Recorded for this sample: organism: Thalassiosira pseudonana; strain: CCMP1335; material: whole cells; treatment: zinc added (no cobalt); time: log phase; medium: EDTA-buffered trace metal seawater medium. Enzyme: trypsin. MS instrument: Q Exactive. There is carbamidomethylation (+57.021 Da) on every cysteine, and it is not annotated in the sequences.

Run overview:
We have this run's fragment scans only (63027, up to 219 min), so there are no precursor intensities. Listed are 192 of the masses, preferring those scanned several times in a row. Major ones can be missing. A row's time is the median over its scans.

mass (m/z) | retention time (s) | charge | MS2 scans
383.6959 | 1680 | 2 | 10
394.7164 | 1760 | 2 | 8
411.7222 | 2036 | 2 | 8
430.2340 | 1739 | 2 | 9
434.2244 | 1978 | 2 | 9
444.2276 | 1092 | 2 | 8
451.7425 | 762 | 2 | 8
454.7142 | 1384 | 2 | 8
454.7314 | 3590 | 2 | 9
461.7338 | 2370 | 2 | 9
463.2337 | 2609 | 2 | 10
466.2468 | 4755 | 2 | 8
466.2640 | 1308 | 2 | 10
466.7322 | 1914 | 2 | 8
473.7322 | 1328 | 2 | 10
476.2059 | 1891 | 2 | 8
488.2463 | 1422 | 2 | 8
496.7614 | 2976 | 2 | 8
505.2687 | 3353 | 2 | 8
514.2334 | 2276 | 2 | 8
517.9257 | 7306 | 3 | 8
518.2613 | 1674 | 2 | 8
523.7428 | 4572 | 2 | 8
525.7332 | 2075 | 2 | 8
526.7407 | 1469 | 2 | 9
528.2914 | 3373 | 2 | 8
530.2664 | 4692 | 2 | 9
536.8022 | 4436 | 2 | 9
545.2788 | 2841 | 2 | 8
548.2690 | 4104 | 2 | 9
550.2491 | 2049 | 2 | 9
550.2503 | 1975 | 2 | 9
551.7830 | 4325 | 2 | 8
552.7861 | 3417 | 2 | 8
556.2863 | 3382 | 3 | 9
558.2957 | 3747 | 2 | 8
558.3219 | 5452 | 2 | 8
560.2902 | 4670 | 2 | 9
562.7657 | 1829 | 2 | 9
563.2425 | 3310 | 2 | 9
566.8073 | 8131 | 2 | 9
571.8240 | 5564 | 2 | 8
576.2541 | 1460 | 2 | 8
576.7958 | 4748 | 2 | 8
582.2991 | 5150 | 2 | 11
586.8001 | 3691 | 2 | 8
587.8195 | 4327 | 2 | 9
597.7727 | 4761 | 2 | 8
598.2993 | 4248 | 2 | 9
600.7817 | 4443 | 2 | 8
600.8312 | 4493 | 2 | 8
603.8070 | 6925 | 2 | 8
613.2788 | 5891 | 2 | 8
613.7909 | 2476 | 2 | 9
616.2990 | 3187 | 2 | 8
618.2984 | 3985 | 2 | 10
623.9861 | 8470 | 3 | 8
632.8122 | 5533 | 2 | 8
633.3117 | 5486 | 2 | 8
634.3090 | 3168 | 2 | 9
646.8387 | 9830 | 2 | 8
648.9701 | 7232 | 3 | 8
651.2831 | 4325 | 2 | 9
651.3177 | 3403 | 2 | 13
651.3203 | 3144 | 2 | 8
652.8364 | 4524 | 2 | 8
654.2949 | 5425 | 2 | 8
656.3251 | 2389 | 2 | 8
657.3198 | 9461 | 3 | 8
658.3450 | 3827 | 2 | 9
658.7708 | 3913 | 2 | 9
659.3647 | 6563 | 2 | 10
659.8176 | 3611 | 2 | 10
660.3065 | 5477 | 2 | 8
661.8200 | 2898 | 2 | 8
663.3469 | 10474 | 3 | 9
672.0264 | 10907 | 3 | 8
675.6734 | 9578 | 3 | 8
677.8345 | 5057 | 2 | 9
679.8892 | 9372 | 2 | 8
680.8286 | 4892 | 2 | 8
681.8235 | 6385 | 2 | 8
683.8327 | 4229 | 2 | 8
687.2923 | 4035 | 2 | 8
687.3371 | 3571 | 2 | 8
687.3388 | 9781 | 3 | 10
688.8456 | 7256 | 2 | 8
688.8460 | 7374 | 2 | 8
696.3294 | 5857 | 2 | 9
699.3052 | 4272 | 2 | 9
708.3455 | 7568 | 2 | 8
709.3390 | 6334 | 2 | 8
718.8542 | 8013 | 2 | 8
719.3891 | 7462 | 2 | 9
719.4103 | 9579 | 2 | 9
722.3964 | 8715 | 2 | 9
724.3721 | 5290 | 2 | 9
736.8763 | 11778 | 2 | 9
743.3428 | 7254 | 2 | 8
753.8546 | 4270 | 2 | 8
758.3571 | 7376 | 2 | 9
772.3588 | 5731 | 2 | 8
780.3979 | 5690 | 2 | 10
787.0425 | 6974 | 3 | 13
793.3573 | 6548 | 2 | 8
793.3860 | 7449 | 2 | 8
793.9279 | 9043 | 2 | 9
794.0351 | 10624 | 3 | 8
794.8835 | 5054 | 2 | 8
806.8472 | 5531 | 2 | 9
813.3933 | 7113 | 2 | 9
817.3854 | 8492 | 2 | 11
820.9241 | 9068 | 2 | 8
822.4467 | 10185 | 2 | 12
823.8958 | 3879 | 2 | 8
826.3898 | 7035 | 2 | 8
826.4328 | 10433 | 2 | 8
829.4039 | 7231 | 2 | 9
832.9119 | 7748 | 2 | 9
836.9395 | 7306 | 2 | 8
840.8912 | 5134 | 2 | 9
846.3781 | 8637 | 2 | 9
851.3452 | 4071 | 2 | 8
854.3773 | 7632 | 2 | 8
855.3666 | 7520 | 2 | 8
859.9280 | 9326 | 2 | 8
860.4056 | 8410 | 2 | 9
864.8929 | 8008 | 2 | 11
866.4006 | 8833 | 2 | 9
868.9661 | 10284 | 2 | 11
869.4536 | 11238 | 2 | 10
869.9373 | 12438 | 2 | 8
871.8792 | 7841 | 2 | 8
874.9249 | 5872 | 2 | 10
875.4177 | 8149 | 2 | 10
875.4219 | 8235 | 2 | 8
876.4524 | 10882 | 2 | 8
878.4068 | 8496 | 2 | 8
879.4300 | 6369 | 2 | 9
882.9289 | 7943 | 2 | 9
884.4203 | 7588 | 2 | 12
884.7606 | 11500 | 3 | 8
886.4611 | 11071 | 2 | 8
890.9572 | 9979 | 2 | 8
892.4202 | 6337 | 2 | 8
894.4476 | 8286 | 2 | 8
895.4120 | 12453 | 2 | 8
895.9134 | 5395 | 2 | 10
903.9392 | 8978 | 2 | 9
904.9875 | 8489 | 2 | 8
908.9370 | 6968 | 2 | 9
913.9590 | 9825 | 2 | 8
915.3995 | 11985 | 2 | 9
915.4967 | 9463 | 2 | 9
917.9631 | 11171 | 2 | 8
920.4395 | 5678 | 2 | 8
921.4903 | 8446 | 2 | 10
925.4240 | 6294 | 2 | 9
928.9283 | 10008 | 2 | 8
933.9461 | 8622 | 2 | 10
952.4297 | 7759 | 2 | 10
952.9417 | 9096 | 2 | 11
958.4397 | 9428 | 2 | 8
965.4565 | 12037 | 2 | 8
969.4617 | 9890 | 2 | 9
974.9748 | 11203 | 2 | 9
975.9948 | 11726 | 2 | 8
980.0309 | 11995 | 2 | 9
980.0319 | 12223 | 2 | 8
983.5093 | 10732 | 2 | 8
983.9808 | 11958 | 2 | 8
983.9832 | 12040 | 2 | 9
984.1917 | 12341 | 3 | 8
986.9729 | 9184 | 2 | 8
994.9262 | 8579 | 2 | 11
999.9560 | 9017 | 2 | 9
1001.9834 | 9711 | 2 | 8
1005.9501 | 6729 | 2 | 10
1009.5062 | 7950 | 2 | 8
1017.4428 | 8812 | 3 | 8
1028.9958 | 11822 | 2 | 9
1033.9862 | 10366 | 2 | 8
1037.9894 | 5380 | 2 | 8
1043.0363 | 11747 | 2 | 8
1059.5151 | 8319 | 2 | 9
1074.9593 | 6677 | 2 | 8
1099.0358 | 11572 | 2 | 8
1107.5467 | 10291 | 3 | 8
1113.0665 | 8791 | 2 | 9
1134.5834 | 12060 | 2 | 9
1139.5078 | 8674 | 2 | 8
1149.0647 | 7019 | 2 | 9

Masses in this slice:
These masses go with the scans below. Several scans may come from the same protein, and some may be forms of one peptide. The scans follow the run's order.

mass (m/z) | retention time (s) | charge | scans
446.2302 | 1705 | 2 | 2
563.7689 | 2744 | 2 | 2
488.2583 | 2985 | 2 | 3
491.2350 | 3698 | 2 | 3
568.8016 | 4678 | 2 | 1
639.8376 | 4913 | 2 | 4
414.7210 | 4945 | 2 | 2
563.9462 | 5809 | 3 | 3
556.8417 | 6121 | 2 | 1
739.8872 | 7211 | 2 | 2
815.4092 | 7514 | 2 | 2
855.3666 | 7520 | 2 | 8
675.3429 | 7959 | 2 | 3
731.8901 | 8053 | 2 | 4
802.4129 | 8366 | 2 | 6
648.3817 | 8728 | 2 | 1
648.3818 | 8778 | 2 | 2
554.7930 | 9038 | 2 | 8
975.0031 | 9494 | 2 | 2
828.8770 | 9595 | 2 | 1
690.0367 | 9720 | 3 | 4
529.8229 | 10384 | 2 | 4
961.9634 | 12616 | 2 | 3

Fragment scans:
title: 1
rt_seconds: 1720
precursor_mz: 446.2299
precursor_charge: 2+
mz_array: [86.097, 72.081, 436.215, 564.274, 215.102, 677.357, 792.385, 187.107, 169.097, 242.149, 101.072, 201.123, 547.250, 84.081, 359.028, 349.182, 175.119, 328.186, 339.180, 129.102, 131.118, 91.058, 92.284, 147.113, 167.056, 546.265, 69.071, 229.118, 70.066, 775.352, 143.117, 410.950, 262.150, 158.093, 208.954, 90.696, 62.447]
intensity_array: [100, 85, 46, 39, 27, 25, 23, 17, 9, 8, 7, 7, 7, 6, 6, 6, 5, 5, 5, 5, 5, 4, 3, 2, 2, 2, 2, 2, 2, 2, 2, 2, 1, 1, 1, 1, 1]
Ion assignments: 175.119 [y1 +R] | 262.150 [y2 +S] | 349.182 [y3 +S] | 436.215 [y4 +S] | 564.274 [y5 +Q] | 677.357 [y6 +I] | 339.180 [y6++] | 792.385 [y7 +D] | 215.102 [b2 +VD] | 328.186 [b3 +I] | 158.093 [y1-NH3] | 546.265 [y5-H2O] | 547.250 [y5-NH3] | 775.352 [y7-NH3] | 187.107 [a2] | 201.123 [internal-DI-CO] | 229.118 [internal-DI] | 242.149 [internal-IQ] | 72.081 [imm V] | 86.097 [imm L/I] | 101.072 [imm Q]
Candidate: VDIQSSSR 99%

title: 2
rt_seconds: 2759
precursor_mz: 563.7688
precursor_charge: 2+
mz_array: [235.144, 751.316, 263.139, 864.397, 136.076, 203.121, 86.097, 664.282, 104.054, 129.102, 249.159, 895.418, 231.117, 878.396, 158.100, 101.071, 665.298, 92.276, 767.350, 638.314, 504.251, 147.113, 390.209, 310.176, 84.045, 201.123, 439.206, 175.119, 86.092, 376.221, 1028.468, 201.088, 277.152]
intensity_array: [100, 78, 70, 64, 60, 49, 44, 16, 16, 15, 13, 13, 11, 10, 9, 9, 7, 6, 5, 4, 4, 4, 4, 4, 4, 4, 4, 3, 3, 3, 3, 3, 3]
Ion assignments: 175.119 [y1 +R] | 390.209 [y4 +SGA] | 504.251 [y5 +N] | 664.282 [y6 +C] | 751.316 [y7 +S] | 864.397 [y8 +I] | 263.139 [b2 +VY] | 376.221 [b3 +I] | 235.144 [a2] | 201.123 [internal-IS] | 249.159 [internal-YI-CO] | 277.152 [internal-YI] | 86.097 [imm L/I] | 136.076 [imm Y]
Candidate: VYISCNSGAR 99%

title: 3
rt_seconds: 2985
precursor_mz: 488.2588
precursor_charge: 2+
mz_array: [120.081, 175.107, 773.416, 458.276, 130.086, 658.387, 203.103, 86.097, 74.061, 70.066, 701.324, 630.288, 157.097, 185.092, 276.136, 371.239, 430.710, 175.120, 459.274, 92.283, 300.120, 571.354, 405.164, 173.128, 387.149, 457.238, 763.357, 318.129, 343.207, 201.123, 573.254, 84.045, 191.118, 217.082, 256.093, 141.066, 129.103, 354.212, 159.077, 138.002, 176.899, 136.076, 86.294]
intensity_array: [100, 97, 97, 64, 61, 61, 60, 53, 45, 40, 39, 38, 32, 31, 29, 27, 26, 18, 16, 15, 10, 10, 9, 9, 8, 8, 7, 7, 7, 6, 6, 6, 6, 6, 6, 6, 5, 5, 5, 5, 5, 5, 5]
Ion assignments: 175.120 [y1 +R] | 371.239 [y3 +PV] | 458.276 [y4 +S] | 571.354 [y5 +I] | 658.387 [y6 +S] | 773.416 [y7 +D] | 203.103 [b2 +TT] | 318.129 [b3 +D] | 405.164 [b4 +S] | 354.212 [y3-NH3] | 185.092 [b2-H2O] | 300.120 [b3-H2O] | 387.149 [b4-H2O] | 74.061 [a1] | 175.107 [a2] | 173.128 [internal-SI-CO] | 201.123 [internal-SI] | 217.082 [internal-TD] | 70.066 [imm P] | 86.097 [imm L/I]
Candidate: TTDSISPVR 99%

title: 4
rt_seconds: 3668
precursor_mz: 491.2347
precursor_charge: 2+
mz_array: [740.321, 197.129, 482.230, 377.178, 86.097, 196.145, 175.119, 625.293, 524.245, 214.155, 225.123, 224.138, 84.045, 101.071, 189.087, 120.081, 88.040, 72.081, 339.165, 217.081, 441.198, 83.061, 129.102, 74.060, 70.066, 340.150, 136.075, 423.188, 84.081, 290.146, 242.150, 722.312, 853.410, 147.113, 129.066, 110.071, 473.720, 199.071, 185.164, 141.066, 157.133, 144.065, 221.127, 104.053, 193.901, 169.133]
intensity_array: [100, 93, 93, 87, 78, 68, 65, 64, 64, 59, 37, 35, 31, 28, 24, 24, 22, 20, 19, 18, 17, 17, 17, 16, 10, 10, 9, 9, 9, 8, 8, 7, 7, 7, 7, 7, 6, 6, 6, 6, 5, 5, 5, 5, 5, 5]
Ion assignments: 175.119 [y1 +R] | 290.146 [y2 +D] | 377.178 [y3 +S] | 524.245 [y4 +F] | 625.293 [y5 +T] | 740.321 [y6 +D] | 853.410 [y7 +L] | 242.150 [b2 +QL] | 722.312 [y6-H2O] | 224.138 [b2-H2O] | 225.123 [b2-NH3] | 339.165 [b3-H2O] | 340.150 [b3-NH3] | 441.198 [b4-NH3] | 101.071 [a1] | 214.155 [a2] | 482.230 [p-H2O++] | 189.087 [internal-DT-CO] | 199.071 [internal-DT-H2O] | 217.081 [internal-DT] | 74.060 [imm T] | 84.045 [imm Q-NH3] | 86.097 [imm L/I] | 88.040 [imm D] | 120.081 [imm F]
Candidate: QLDTFSDR 99%

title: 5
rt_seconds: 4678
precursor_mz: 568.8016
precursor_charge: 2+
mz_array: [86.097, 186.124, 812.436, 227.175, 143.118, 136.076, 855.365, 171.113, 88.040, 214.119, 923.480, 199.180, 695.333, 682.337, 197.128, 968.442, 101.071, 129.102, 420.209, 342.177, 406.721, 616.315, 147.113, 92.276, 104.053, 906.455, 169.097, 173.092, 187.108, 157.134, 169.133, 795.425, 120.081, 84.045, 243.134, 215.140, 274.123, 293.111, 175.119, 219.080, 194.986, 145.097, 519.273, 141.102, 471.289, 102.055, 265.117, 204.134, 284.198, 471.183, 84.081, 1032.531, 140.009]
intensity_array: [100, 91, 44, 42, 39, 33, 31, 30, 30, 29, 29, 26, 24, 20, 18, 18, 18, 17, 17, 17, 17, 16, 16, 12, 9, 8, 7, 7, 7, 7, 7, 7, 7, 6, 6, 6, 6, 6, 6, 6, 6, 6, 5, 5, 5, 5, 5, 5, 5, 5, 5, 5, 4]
Ion assignments: 147.113 [y1 +K] | 420.209 [y4 +GSE] | 519.273 [y5 +V] | 682.337 [y6 +Y] | 795.425 [y7 +I] | 923.480 [y8 +Q] | 214.119 [b2 +NV] | 342.177 [b3 +Q] | 129.102 [y1-H2O] | 906.455 [y8-NH3] | 186.124 [a2] | 84.045 [imm E-H2O] | 84.081 [imm K-NH3] | 86.097 [imm L/I] | 101.071 [imm Q] | 102.055 [imm E] | 136.076 [imm Y]
Candidate: NVQIYVGSEK 99%

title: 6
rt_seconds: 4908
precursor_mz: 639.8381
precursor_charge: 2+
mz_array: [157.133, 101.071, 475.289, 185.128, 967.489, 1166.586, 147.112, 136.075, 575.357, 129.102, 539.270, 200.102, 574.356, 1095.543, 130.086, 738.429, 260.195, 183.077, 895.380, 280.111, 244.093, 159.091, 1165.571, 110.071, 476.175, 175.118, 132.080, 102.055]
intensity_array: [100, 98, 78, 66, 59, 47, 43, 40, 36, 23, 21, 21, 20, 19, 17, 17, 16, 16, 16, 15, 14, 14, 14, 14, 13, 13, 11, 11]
Ion assignments: 147.112 [y1 +K] | 260.195 [y2 +L] | 475.289 [y4 +SQ] | 574.356 [y5 +V] | 1165.571 [y10] | 185.128 [b2 +IA] | 129.102 [y1-H2O] | 130.086 [y1-NH3] | 539.270 [y9-NH3++] | 157.133 [a2] | 200.102 [internal-AQ] | 244.093 [internal-QD] | 101.071 [imm Q] | 136.075 [imm Y]
Candidate: IAQDNYVSQLK 99%

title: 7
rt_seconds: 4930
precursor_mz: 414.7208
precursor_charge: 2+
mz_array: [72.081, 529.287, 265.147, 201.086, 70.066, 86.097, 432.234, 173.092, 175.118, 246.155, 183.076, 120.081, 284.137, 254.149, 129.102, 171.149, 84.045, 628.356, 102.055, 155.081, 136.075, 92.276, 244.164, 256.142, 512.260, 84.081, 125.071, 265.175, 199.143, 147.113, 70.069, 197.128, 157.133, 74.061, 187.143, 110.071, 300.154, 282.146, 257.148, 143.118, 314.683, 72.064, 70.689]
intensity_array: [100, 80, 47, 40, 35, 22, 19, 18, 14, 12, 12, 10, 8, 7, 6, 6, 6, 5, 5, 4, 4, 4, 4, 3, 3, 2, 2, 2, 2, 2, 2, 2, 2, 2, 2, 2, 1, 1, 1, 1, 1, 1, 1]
Ion assignments: 175.118 [y1 +R] | 246.155 [y2 +A] | 432.234 [y3 +W] | 529.287 [y4 +P] | 265.147 [y4++] | 628.356 [y5 +V] | 314.683 [y5++] | 201.086 [b2 +EA] | 300.154 [b3 +V] | 512.260 [y4-NH3] | 183.076 [b2-H2O] | 282.146 [b3-H2O] | 102.055 [a1] | 173.092 [a2] | 197.128 [internal-VP] | 256.142 [internal-PW-CO] | 284.137 [internal-PW] | 70.066 [imm P] | 72.081 [imm V] | 84.045 [imm E-H2O]
Candidate: EAVPWAR 99%

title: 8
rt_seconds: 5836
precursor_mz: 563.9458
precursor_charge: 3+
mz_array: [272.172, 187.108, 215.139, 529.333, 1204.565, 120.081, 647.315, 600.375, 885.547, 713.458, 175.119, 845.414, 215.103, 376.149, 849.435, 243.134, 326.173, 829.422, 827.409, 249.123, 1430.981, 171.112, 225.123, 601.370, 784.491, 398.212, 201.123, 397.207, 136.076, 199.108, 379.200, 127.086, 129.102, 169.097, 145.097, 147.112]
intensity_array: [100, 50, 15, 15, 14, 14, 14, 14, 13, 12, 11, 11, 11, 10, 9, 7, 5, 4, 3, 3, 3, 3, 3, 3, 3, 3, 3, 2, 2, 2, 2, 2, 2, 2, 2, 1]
Ion assignments: 175.119 [y1 +R] | 272.172 [y2 +P] | 215.103 [b2 +DV] | 647.315 [b5 +EFR] | 845.414 [b7 +PT] | 827.409 [b7-H2O] | 187.108 [a2] | 171.112 [internal-PT-CO] | 199.108 [internal-PT] | 376.149 [internal-PYD] | 397.207 [internal-PTPT] | 120.081 [imm F] | 136.076 [imm Y]
Candidate: DVEFRPTPTPYDPR 90%

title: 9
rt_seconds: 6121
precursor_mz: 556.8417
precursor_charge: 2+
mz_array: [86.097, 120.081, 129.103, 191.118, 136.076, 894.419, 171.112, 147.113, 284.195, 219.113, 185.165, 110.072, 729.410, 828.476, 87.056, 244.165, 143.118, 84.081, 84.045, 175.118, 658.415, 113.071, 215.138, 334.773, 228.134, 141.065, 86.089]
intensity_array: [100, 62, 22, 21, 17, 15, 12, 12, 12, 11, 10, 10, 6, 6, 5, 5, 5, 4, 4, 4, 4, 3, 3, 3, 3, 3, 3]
Ion assignments: 147.113 [y1 +K] | 244.165 [y2 +P] | 729.410 [y6] | 828.476 [y7 +V] | 171.112 [b2 +IG] | 284.195 [b3 +L] | 129.103 [y1-H2O] | 143.118 [a2] | 84.045 [imm E-H2O] | 84.081 [imm K-NH3] | 86.097 [imm L/I]
Candidate: IGLVEDLKPK isolated at M+1 65% or IGLVDELKPK isolated at M+1 35%

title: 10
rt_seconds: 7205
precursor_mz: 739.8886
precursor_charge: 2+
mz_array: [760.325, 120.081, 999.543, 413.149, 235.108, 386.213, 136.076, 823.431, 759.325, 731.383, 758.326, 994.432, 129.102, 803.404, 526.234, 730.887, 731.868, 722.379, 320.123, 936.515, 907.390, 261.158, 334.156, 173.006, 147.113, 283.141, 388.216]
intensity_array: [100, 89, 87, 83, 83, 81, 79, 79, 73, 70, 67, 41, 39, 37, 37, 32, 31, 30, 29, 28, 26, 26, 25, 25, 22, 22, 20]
Ion assignments: 147.113 [y1 +K] | 261.158 [y2 +N] | 722.379 [y7] | 823.431 [y8 +T] | 936.515 [y9 +L] | 283.141 [b3 +QGP] | 129.102 [y1-H2O] | 413.149 [b4-NH3] | 526.234 [b5-NH3] | 730.887 [p-H2O++] | 136.076 [imm Y]
Candidate: QGPM(ox)LLTGYGALNK 90%

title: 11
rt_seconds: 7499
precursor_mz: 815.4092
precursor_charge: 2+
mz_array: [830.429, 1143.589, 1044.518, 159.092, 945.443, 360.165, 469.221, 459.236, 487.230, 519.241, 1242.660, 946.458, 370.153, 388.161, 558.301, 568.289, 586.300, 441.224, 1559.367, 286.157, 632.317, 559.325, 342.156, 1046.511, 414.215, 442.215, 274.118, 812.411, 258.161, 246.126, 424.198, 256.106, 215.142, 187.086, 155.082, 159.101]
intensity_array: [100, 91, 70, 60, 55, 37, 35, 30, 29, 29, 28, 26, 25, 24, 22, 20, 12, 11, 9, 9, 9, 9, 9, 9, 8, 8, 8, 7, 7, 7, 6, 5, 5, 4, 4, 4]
Ion assignments: 519.241 [y4] | 632.317 [y5 +I] | 830.429 [y7 +PT] | 945.443 [y8 +D] | 1044.518 [y9 +V] | 1143.589 [y10 +V] | 1242.660 [y11 +V] | 388.161 [b4] | 487.230 [b5 +V] | 586.300 [b6 +V] | 812.411 [y7-H2O] | 370.153 [b4-H2O] | 469.221 [b5-H2O] | 568.289 [b6-H2O] | 360.165 [a4] | 459.236 [a5] | 558.301 [a6] | 246.126 [internal-SW-CO] | 256.106 [internal-SW-H2O] | 258.161 [internal-WV-CO] | 274.118 [internal-SW] | 286.157 [internal-WV] | 159.092 [imm W]
Candidate: GGSWVVVDPTINEEK 99%

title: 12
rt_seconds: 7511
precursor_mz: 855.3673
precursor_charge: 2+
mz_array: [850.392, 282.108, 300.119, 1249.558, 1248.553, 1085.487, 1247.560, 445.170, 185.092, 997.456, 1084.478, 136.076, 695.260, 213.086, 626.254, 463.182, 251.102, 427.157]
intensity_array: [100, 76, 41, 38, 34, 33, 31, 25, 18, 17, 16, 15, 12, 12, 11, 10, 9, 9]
Ion assignments: 850.392 [y7] | 997.456 [y8 +F] | 1084.478 [y9 +S] | 1247.560 [y10 +Y] | 213.086 [b2 +DP] | 300.119 [b3 +S] | 463.182 [b4 +Y] | 626.254 [b5 +Y] | 282.108 [b3-H2O] | 445.170 [b4-H2O] | 695.260 [b6-H2O] | 185.092 [a2] | 251.102 [internal-SY] | 136.076 [imm Y] | 1248.553 [y10 13C] | 1249.558 [y10 13C2]
Candidate: DPSYYSFPQCNGFK 90%

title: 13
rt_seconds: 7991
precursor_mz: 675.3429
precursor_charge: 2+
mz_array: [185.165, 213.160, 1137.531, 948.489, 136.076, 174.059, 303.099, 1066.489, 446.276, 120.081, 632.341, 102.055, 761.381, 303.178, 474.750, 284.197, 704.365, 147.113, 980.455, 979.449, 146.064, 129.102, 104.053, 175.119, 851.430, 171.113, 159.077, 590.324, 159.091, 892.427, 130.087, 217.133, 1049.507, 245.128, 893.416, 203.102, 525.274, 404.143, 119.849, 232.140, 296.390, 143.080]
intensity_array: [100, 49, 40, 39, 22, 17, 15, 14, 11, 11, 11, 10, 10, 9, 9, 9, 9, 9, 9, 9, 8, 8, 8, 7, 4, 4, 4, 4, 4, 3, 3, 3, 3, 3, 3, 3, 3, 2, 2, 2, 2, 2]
Ion assignments: 147.113 [y1 +K] | 446.276 [y3 +WL] | 632.341 [y5 +GE] | 761.381 [y6 +E] | 892.427 [y7 +M] | 979.449 [y8 +S] | 1066.489 [y9 +S] | 1137.531 [y10 +A] | 213.160 [b2 +LV] | 284.197 [b3 +A] | 129.102 [y1-H2O] | 130.087 [y1-NH3] | 185.165 [a2] | 159.077 [internal-AS] | 171.113 [internal-VA] | 102.055 [imm E] | 104.053 [imm M] | 159.091 [imm W] | 980.455 [y8 13C]
Candidate: LVASSMEGEWLK 99%

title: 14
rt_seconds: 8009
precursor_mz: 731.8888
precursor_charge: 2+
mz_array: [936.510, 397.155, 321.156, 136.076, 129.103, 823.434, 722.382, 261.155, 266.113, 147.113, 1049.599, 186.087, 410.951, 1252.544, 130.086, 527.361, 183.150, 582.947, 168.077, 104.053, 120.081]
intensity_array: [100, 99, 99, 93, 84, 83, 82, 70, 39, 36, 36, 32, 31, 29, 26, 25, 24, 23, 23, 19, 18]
Compared with scan 10, the neutral mass is about 16.00 Da lighter. The peaks in common include scan 10's y1, y2, y7, y8 and y9.
Ion assignments: 147.113 [y1 +K] | 261.155 [y2 +N] | 722.382 [y7] | 823.434 [y8 +T] | 936.510 [y9 +L] | 1049.599 [y10 +L] | 186.087 [b2 +QG] | 129.103 [y1-H2O] | 130.086 [y1-NH3] | 168.077 [b2-H2O] | 266.113 [b3-NH3] | 397.155 [b4-NH3] | 104.053 [imm M] | 136.076 [imm Y]
Candidate: QGPMLLTGYGALNK 99%

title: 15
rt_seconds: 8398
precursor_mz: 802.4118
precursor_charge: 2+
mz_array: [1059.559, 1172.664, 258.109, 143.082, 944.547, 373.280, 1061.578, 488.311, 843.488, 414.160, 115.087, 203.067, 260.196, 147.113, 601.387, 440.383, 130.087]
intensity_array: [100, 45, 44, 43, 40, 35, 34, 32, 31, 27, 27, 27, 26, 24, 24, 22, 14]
Ion assignments: 147.113 [y1 +K] | 260.196 [y2 +L] | 373.280 [y3 +I] | 488.311 [y4 +D] | 601.387 [y5 +L] | 843.488 [y8 +NGA] | 944.547 [y9 +T] | 1059.559 [y10 +D] | 1172.664 [y11 +L] | 143.082 [b2 +AA] | 258.109 [b3 +D] | 130.087 [y1-NH3] | 414.160 [b5-H2O] | 115.087 [a2] | 203.067 [internal-DS]
Candidate: AADSSLDTNGALDILK 99%

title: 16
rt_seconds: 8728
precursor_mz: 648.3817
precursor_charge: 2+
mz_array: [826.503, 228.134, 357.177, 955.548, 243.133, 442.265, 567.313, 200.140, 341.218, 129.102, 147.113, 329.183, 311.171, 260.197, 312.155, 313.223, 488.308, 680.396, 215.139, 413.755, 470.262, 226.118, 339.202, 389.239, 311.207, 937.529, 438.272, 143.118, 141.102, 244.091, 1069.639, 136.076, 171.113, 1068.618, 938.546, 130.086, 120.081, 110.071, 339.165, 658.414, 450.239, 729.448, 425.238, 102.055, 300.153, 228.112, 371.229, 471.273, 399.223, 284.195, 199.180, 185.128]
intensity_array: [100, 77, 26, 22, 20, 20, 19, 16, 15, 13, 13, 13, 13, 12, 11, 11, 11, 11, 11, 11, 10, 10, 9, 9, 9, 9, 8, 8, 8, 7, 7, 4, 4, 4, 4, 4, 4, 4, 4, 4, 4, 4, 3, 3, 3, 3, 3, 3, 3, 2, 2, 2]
Ion assignments: 147.113 [y1 +K] | 260.197 [y2 +I] | 389.239 [y3 +E] | 488.308 [y4 +V] | 658.414 [y6 +GI] | 729.448 [y7 +A] | 826.503 [y8 +P] | 413.755 [y8++] | 955.548 [y9 +E] | 228.134 [b3 +GGI] | 341.218 [b4 +L] | 470.262 [b5 +E] | 567.313 [b6 +P] | 129.102 [y1-H2O] | 130.086 [y1-NH3] | 371.229 [y3-H2O] | 937.529 [y9-H2O] | 200.140 [a3] | 313.223 [a4] | 442.265 [a5] | 143.118 [internal-GI-CO] | 171.113 [internal-GI] | 215.139 [internal-LE-CO] | 226.118 [internal-PAG] | 243.133 [internal-LE] | 284.195 [internal-GIL] | 339.202 [internal-PAGI] | 399.223 [internal-GIVE] | 438.272 [internal-PAGIV] | 102.055 [imm E]
Candidate: GGILEPAGIVEIK 99%

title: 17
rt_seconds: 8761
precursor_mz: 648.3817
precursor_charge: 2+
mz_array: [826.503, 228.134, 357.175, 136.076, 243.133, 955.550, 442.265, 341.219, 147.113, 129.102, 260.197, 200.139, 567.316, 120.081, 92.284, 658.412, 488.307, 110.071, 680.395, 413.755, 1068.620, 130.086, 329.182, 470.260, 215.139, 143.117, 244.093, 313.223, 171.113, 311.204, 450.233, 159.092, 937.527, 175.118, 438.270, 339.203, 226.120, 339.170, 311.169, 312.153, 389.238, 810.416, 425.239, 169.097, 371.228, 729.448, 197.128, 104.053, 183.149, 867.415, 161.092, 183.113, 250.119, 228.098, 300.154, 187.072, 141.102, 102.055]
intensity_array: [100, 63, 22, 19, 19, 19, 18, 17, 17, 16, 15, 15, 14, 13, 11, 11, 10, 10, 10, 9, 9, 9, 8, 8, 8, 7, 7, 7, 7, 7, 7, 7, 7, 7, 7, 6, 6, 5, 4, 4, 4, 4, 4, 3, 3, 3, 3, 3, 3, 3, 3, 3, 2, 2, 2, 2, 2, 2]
Same precursor as scan 16. Recurring here: scan 16's y2, y3, y4, y6, y7, y8, y8++ and y9.
Ion assignments: 147.113 [y1 +K] | 260.197 [y2 +I] | 389.238 [y3 +E] | 488.307 [y4 +V] | 658.412 [y6 +GI] | 729.448 [y7 +A] | 826.503 [y8 +P] | 413.755 [y8++] | 955.550 [y9 +E] | 1068.620 [y10 +L] | 228.134 [b3 +GGI] | 341.219 [b4 +L] | 470.260 [b5 +E] | 567.316 [b6 +P] | 129.102 [y1-H2O] | 130.086 [y1-NH3] | 371.228 [y3-H2O] | 937.527 [y9-H2O] | 200.139 [a3] | 313.223 [a4] | 442.265 [a5] | 141.102 [internal-PA-CO] | 143.117 [internal-GI-CO] | 169.097 [internal-PA] | 171.113 [internal-GI] | 215.139 [internal-LE-CO] | 226.120 [internal-PAG] | 243.133 [internal-LE] | 339.203 [internal-PAGI] | 438.270 [internal-PAGIV] | 102.055 [imm E]
Candidate: GGILEPAGIVEIK 99%

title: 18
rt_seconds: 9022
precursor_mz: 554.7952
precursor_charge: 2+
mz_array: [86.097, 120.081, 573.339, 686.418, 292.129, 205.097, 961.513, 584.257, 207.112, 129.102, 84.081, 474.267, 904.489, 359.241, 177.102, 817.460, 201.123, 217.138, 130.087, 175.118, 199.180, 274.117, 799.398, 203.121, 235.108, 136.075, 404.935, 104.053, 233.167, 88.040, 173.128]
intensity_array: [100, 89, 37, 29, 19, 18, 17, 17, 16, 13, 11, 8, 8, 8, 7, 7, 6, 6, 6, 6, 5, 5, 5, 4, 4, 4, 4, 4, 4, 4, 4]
Ion assignments: 175.118 [y1 +R] | 359.241 [y3 +AL] | 474.267 [y4 +D] | 573.339 [y5 +V] | 686.418 [y6 +I] | 817.460 [y7 +M] | 904.489 [y8 +S] | 961.513 [y9 +G] | 205.097 [b2 +FG] | 292.129 [b3 +S] | 274.117 [b3-H2O] | 177.102 [a2] | 86.097 [imm L/I] | 88.040 [imm D] | 104.053 [imm M] | 120.081 [imm F]
Candidate: FGSMIVDALR 99%

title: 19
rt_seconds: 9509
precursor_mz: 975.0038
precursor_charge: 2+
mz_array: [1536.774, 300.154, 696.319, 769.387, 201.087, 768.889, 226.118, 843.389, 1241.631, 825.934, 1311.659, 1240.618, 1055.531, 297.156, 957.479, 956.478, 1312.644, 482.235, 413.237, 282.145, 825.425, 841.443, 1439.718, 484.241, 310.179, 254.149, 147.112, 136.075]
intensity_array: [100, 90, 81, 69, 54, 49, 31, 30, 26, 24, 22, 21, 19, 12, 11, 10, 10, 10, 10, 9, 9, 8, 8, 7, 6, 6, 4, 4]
Ion assignments: 147.112 [y1 +K] | 310.179 [y2 +Y] | 484.241 [y4 +SS] | 696.319 [y6 +PD] | 843.389 [y7 +F] | 956.478 [y8 +L] | 1055.531 [y9 +V] | 1240.618 [y11 +GQ] | 1311.659 [y12 +A] | 1439.718 [y13 +Q] | 1536.774 [y14 +P] | 768.889 [y14++] | 825.425 [y15++ +L] | 201.087 [b2 +EA] | 300.154 [b3 +V] | 413.237 [b4 +L] | 282.145 [b3-H2O] | 226.118 [internal-PQ] | 297.156 [internal-PQA] | 482.235 [internal-PQAGQ] | 136.075 [imm Y] | 769.387 [y14++ 13C] | 957.479 [y8 13C] | 1241.631 [y11 13C]
Candidate: EAVLPQAGQVLFPDSSYK 99%

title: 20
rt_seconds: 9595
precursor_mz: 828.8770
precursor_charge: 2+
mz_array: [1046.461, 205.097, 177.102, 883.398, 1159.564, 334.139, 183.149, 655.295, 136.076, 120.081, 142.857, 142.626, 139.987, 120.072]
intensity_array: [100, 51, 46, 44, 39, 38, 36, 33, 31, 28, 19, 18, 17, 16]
Ion assignments: 655.295 [y5] | 883.398 [y7 +LD] | 1046.461 [y8 +Y] | 1159.564 [y9 +L] | 205.097 [b2 +GF] | 334.139 [b3 +E] | 177.102 [a2] | 120.081 [imm F] | 136.076 [imm Y]
Candidate: GFEYLYLDDETYK isolated at M+1 98%

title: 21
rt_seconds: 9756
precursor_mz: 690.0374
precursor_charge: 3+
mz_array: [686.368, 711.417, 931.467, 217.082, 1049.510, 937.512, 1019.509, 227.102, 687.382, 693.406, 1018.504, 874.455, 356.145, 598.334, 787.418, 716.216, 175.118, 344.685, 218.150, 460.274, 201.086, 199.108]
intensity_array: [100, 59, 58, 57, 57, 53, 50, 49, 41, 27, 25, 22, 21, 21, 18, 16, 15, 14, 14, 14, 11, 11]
Ion assignments: 218.150 [y2 +AK] | 460.274 [y4 +EI] | 686.368 [y6 +PE] | 787.418 [y7 +T] | 874.455 [y8 +S] | 931.467 [y9 +G] | 1018.504 [y10 +S] | 598.334 [b5] | 711.417 [b6 +L] | 937.512 [b8 +PE] | 693.406 [b6-H2O] | 199.108 [internal-TP] | 227.102 [internal-PE] | 356.145 [internal-PEE]
Candidate: IFLHSLPELSGSTPEEIAK 99%

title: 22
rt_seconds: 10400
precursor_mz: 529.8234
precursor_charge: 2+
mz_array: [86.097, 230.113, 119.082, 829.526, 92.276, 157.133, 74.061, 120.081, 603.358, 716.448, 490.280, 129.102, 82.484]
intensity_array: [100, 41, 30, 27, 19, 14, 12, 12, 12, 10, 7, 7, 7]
Ion assignments: 490.280 [y4] | 603.358 [y5 +L] | 716.448 [y6 +L] | 829.526 [y7 +L] | 230.113 [b2 +TQ] | 74.061 [a1] | 86.097 [imm L/I]
Candidate: TQLLLAMIR 99%

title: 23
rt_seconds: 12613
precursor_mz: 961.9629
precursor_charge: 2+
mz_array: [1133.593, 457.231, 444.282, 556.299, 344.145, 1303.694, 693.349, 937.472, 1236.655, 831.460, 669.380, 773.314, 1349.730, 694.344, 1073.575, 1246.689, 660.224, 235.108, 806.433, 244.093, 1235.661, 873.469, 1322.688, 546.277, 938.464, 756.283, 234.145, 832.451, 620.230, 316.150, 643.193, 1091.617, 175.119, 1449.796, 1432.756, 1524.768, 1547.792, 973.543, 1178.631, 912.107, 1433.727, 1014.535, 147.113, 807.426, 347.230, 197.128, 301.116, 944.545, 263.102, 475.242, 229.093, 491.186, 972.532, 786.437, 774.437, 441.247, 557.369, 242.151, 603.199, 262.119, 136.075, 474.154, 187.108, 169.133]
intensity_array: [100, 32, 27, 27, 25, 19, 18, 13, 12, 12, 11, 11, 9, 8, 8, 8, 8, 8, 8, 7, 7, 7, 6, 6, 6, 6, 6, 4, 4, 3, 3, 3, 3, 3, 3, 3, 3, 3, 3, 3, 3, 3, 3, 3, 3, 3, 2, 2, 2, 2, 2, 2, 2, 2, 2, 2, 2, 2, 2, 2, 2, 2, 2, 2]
Ion assignments: 175.119 [y1 +R] | 475.242 [y3 +NW] | 546.277 [y4 +A] | 693.349 [y5 +F] | 806.433 [y6 +I] | 937.472 [y7 +M] | 1133.593 [y9 +PV] | 1246.689 [y10 +L] | 1303.694 [y11 +G] | 1432.756 [y12 +E] | 263.102 [b2 +DF] | 491.186 [b4 +NN] | 620.230 [b5 +E] | 457.231 [y3-H2O] | 474.154 [b4-NH3] | 603.199 [b5-NH3] | 660.224 [b6-NH3] | 773.314 [b7-NH3] | 235.108 [a2] | 169.133 [internal-PV-CO] | 197.128 [internal-PV] | 229.093 [internal-NN] | 244.093 [internal-NE] | 262.119 [internal-FN] | 301.116 [internal-NEG]
Candidate: DFNNEGLPVMIFANWR 99%

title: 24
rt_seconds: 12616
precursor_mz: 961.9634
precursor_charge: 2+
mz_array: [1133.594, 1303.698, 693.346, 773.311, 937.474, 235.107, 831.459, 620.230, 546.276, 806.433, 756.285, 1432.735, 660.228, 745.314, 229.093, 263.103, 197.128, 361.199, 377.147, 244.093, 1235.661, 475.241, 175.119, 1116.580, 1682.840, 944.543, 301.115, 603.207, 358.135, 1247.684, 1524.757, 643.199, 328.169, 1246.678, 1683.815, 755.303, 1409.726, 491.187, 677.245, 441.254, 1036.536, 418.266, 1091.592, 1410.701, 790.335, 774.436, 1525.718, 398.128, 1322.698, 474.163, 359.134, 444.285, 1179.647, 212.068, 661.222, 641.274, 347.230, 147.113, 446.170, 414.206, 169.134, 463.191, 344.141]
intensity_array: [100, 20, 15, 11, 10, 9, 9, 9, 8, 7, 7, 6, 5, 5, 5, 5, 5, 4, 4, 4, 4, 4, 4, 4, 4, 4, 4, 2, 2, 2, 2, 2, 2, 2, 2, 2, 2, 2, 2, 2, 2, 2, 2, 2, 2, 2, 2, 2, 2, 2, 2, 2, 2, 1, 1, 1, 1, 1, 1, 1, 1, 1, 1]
The same precursor as scan 23 and at about the same time. Recurring here: scan 23's y4, y5, y6, y7, y9, y10, y11 and y12.
Ion assignments: 175.119 [y1 +R] | 361.199 [y2 +W] | 475.241 [y3 +N] | 546.276 [y4 +A] | 693.346 [y5 +F] | 806.433 [y6 +I] | 937.474 [y7 +M] | 1036.536 [y8 +V] | 1133.594 [y9 +P] | 1246.678 [y10 +L] | 1303.698 [y11 +G] | 1432.735 [y12 +E] | 263.103 [b2 +DF] | 377.147 [b3 +N] | 491.187 [b4 +N] | 620.230 [b5 +E] | 677.245 [b6 +G] | 790.335 [b7 +L] | 359.134 [b3-H2O] | 474.163 [b4-NH3] | 603.207 [b5-NH3] | 660.228 [b6-NH3] | 773.311 [b7-NH3] | 235.107 [a2] | 463.191 [a4] | 169.134 [internal-PV-CO] | 197.128 [internal-PV] | 229.093 [internal-NN] | 244.093 [internal-NE] | 301.115 [internal-NEG] | 328.169 [internal-PVM] | 358.135 [internal-NNE] | 441.254 [internal-LPVM] | 1247.684 [y10 13C]
Candidate: DFNNEGLPVMIFANWR 99%

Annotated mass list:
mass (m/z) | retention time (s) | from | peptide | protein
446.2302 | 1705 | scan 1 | VDIQSSSR | ACC
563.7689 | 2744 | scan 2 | VYISCNSGAR | ACC
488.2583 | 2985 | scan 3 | TTDSISPVR | ACC
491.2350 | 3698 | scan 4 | QLDTFSDR | ACC
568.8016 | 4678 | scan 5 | NVQIYVGSEK | ACC
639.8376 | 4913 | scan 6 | IAQDNYVSQLK | ACC
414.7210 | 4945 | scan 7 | EAVPWAR | ACC
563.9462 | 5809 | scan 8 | DVEFRPTPTPYDPR | ACC
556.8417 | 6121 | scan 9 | IGLVEDLKPK isolated at M+1 (uncertain) | ACC, if the peptide is right
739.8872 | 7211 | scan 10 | QGPM(ox)LLTGYGALNK | ACC
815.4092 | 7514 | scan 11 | GGSWVVVDPTINEEK | ACC
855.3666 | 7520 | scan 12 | DPSYYSFPQCNGFK | ACC
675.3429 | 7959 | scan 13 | LVASSMEGEWLK | ACC
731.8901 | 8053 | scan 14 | QGPMLLTGYGALNK | ACC
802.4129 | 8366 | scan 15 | AADSSLDTNGALDILK | ACC
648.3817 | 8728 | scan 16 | GGILEPAGIVEIK | ACC
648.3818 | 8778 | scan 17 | GGILEPAGIVEIK | ACC
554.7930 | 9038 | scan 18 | FGSMIVDALR | ACC
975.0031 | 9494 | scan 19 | EAVLPQAGQVLFPDSSYK | ACC
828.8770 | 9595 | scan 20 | GFEYLYLDDETYK isolated at M+1 | ACC
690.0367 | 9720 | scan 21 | IFLHSLPELSGSTPEEIAK | ACC
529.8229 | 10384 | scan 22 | TQLLLAMIR | ACC
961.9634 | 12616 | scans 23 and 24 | DFNNEGLPVMIFANWR | ACC

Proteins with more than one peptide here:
- Scans 1, 2, 3, 4, 5, 6, 7, 8, 10, 11, 12, 13, 14, 15, 16, 17, 18, 19, 20, 21, 22, 23 and 24: 20 peptides of Acetyl-coa carboxylase (ACC, B5YMF5, Thalassiosira pseudonana). These scans cover residues 917-933, 1154-1167, 1203-1212, 1259-1285, 1332-1343, 1515-1524, 1548-1560, 1639-1652, 1701-1709, 1718-1731, 1797-1814, 1821-1836, 1852-1861, 1879-1893, 1904-1916, 1994-2000 and 2013-2039 of its 2088 residues. Scan 9 may belong here too.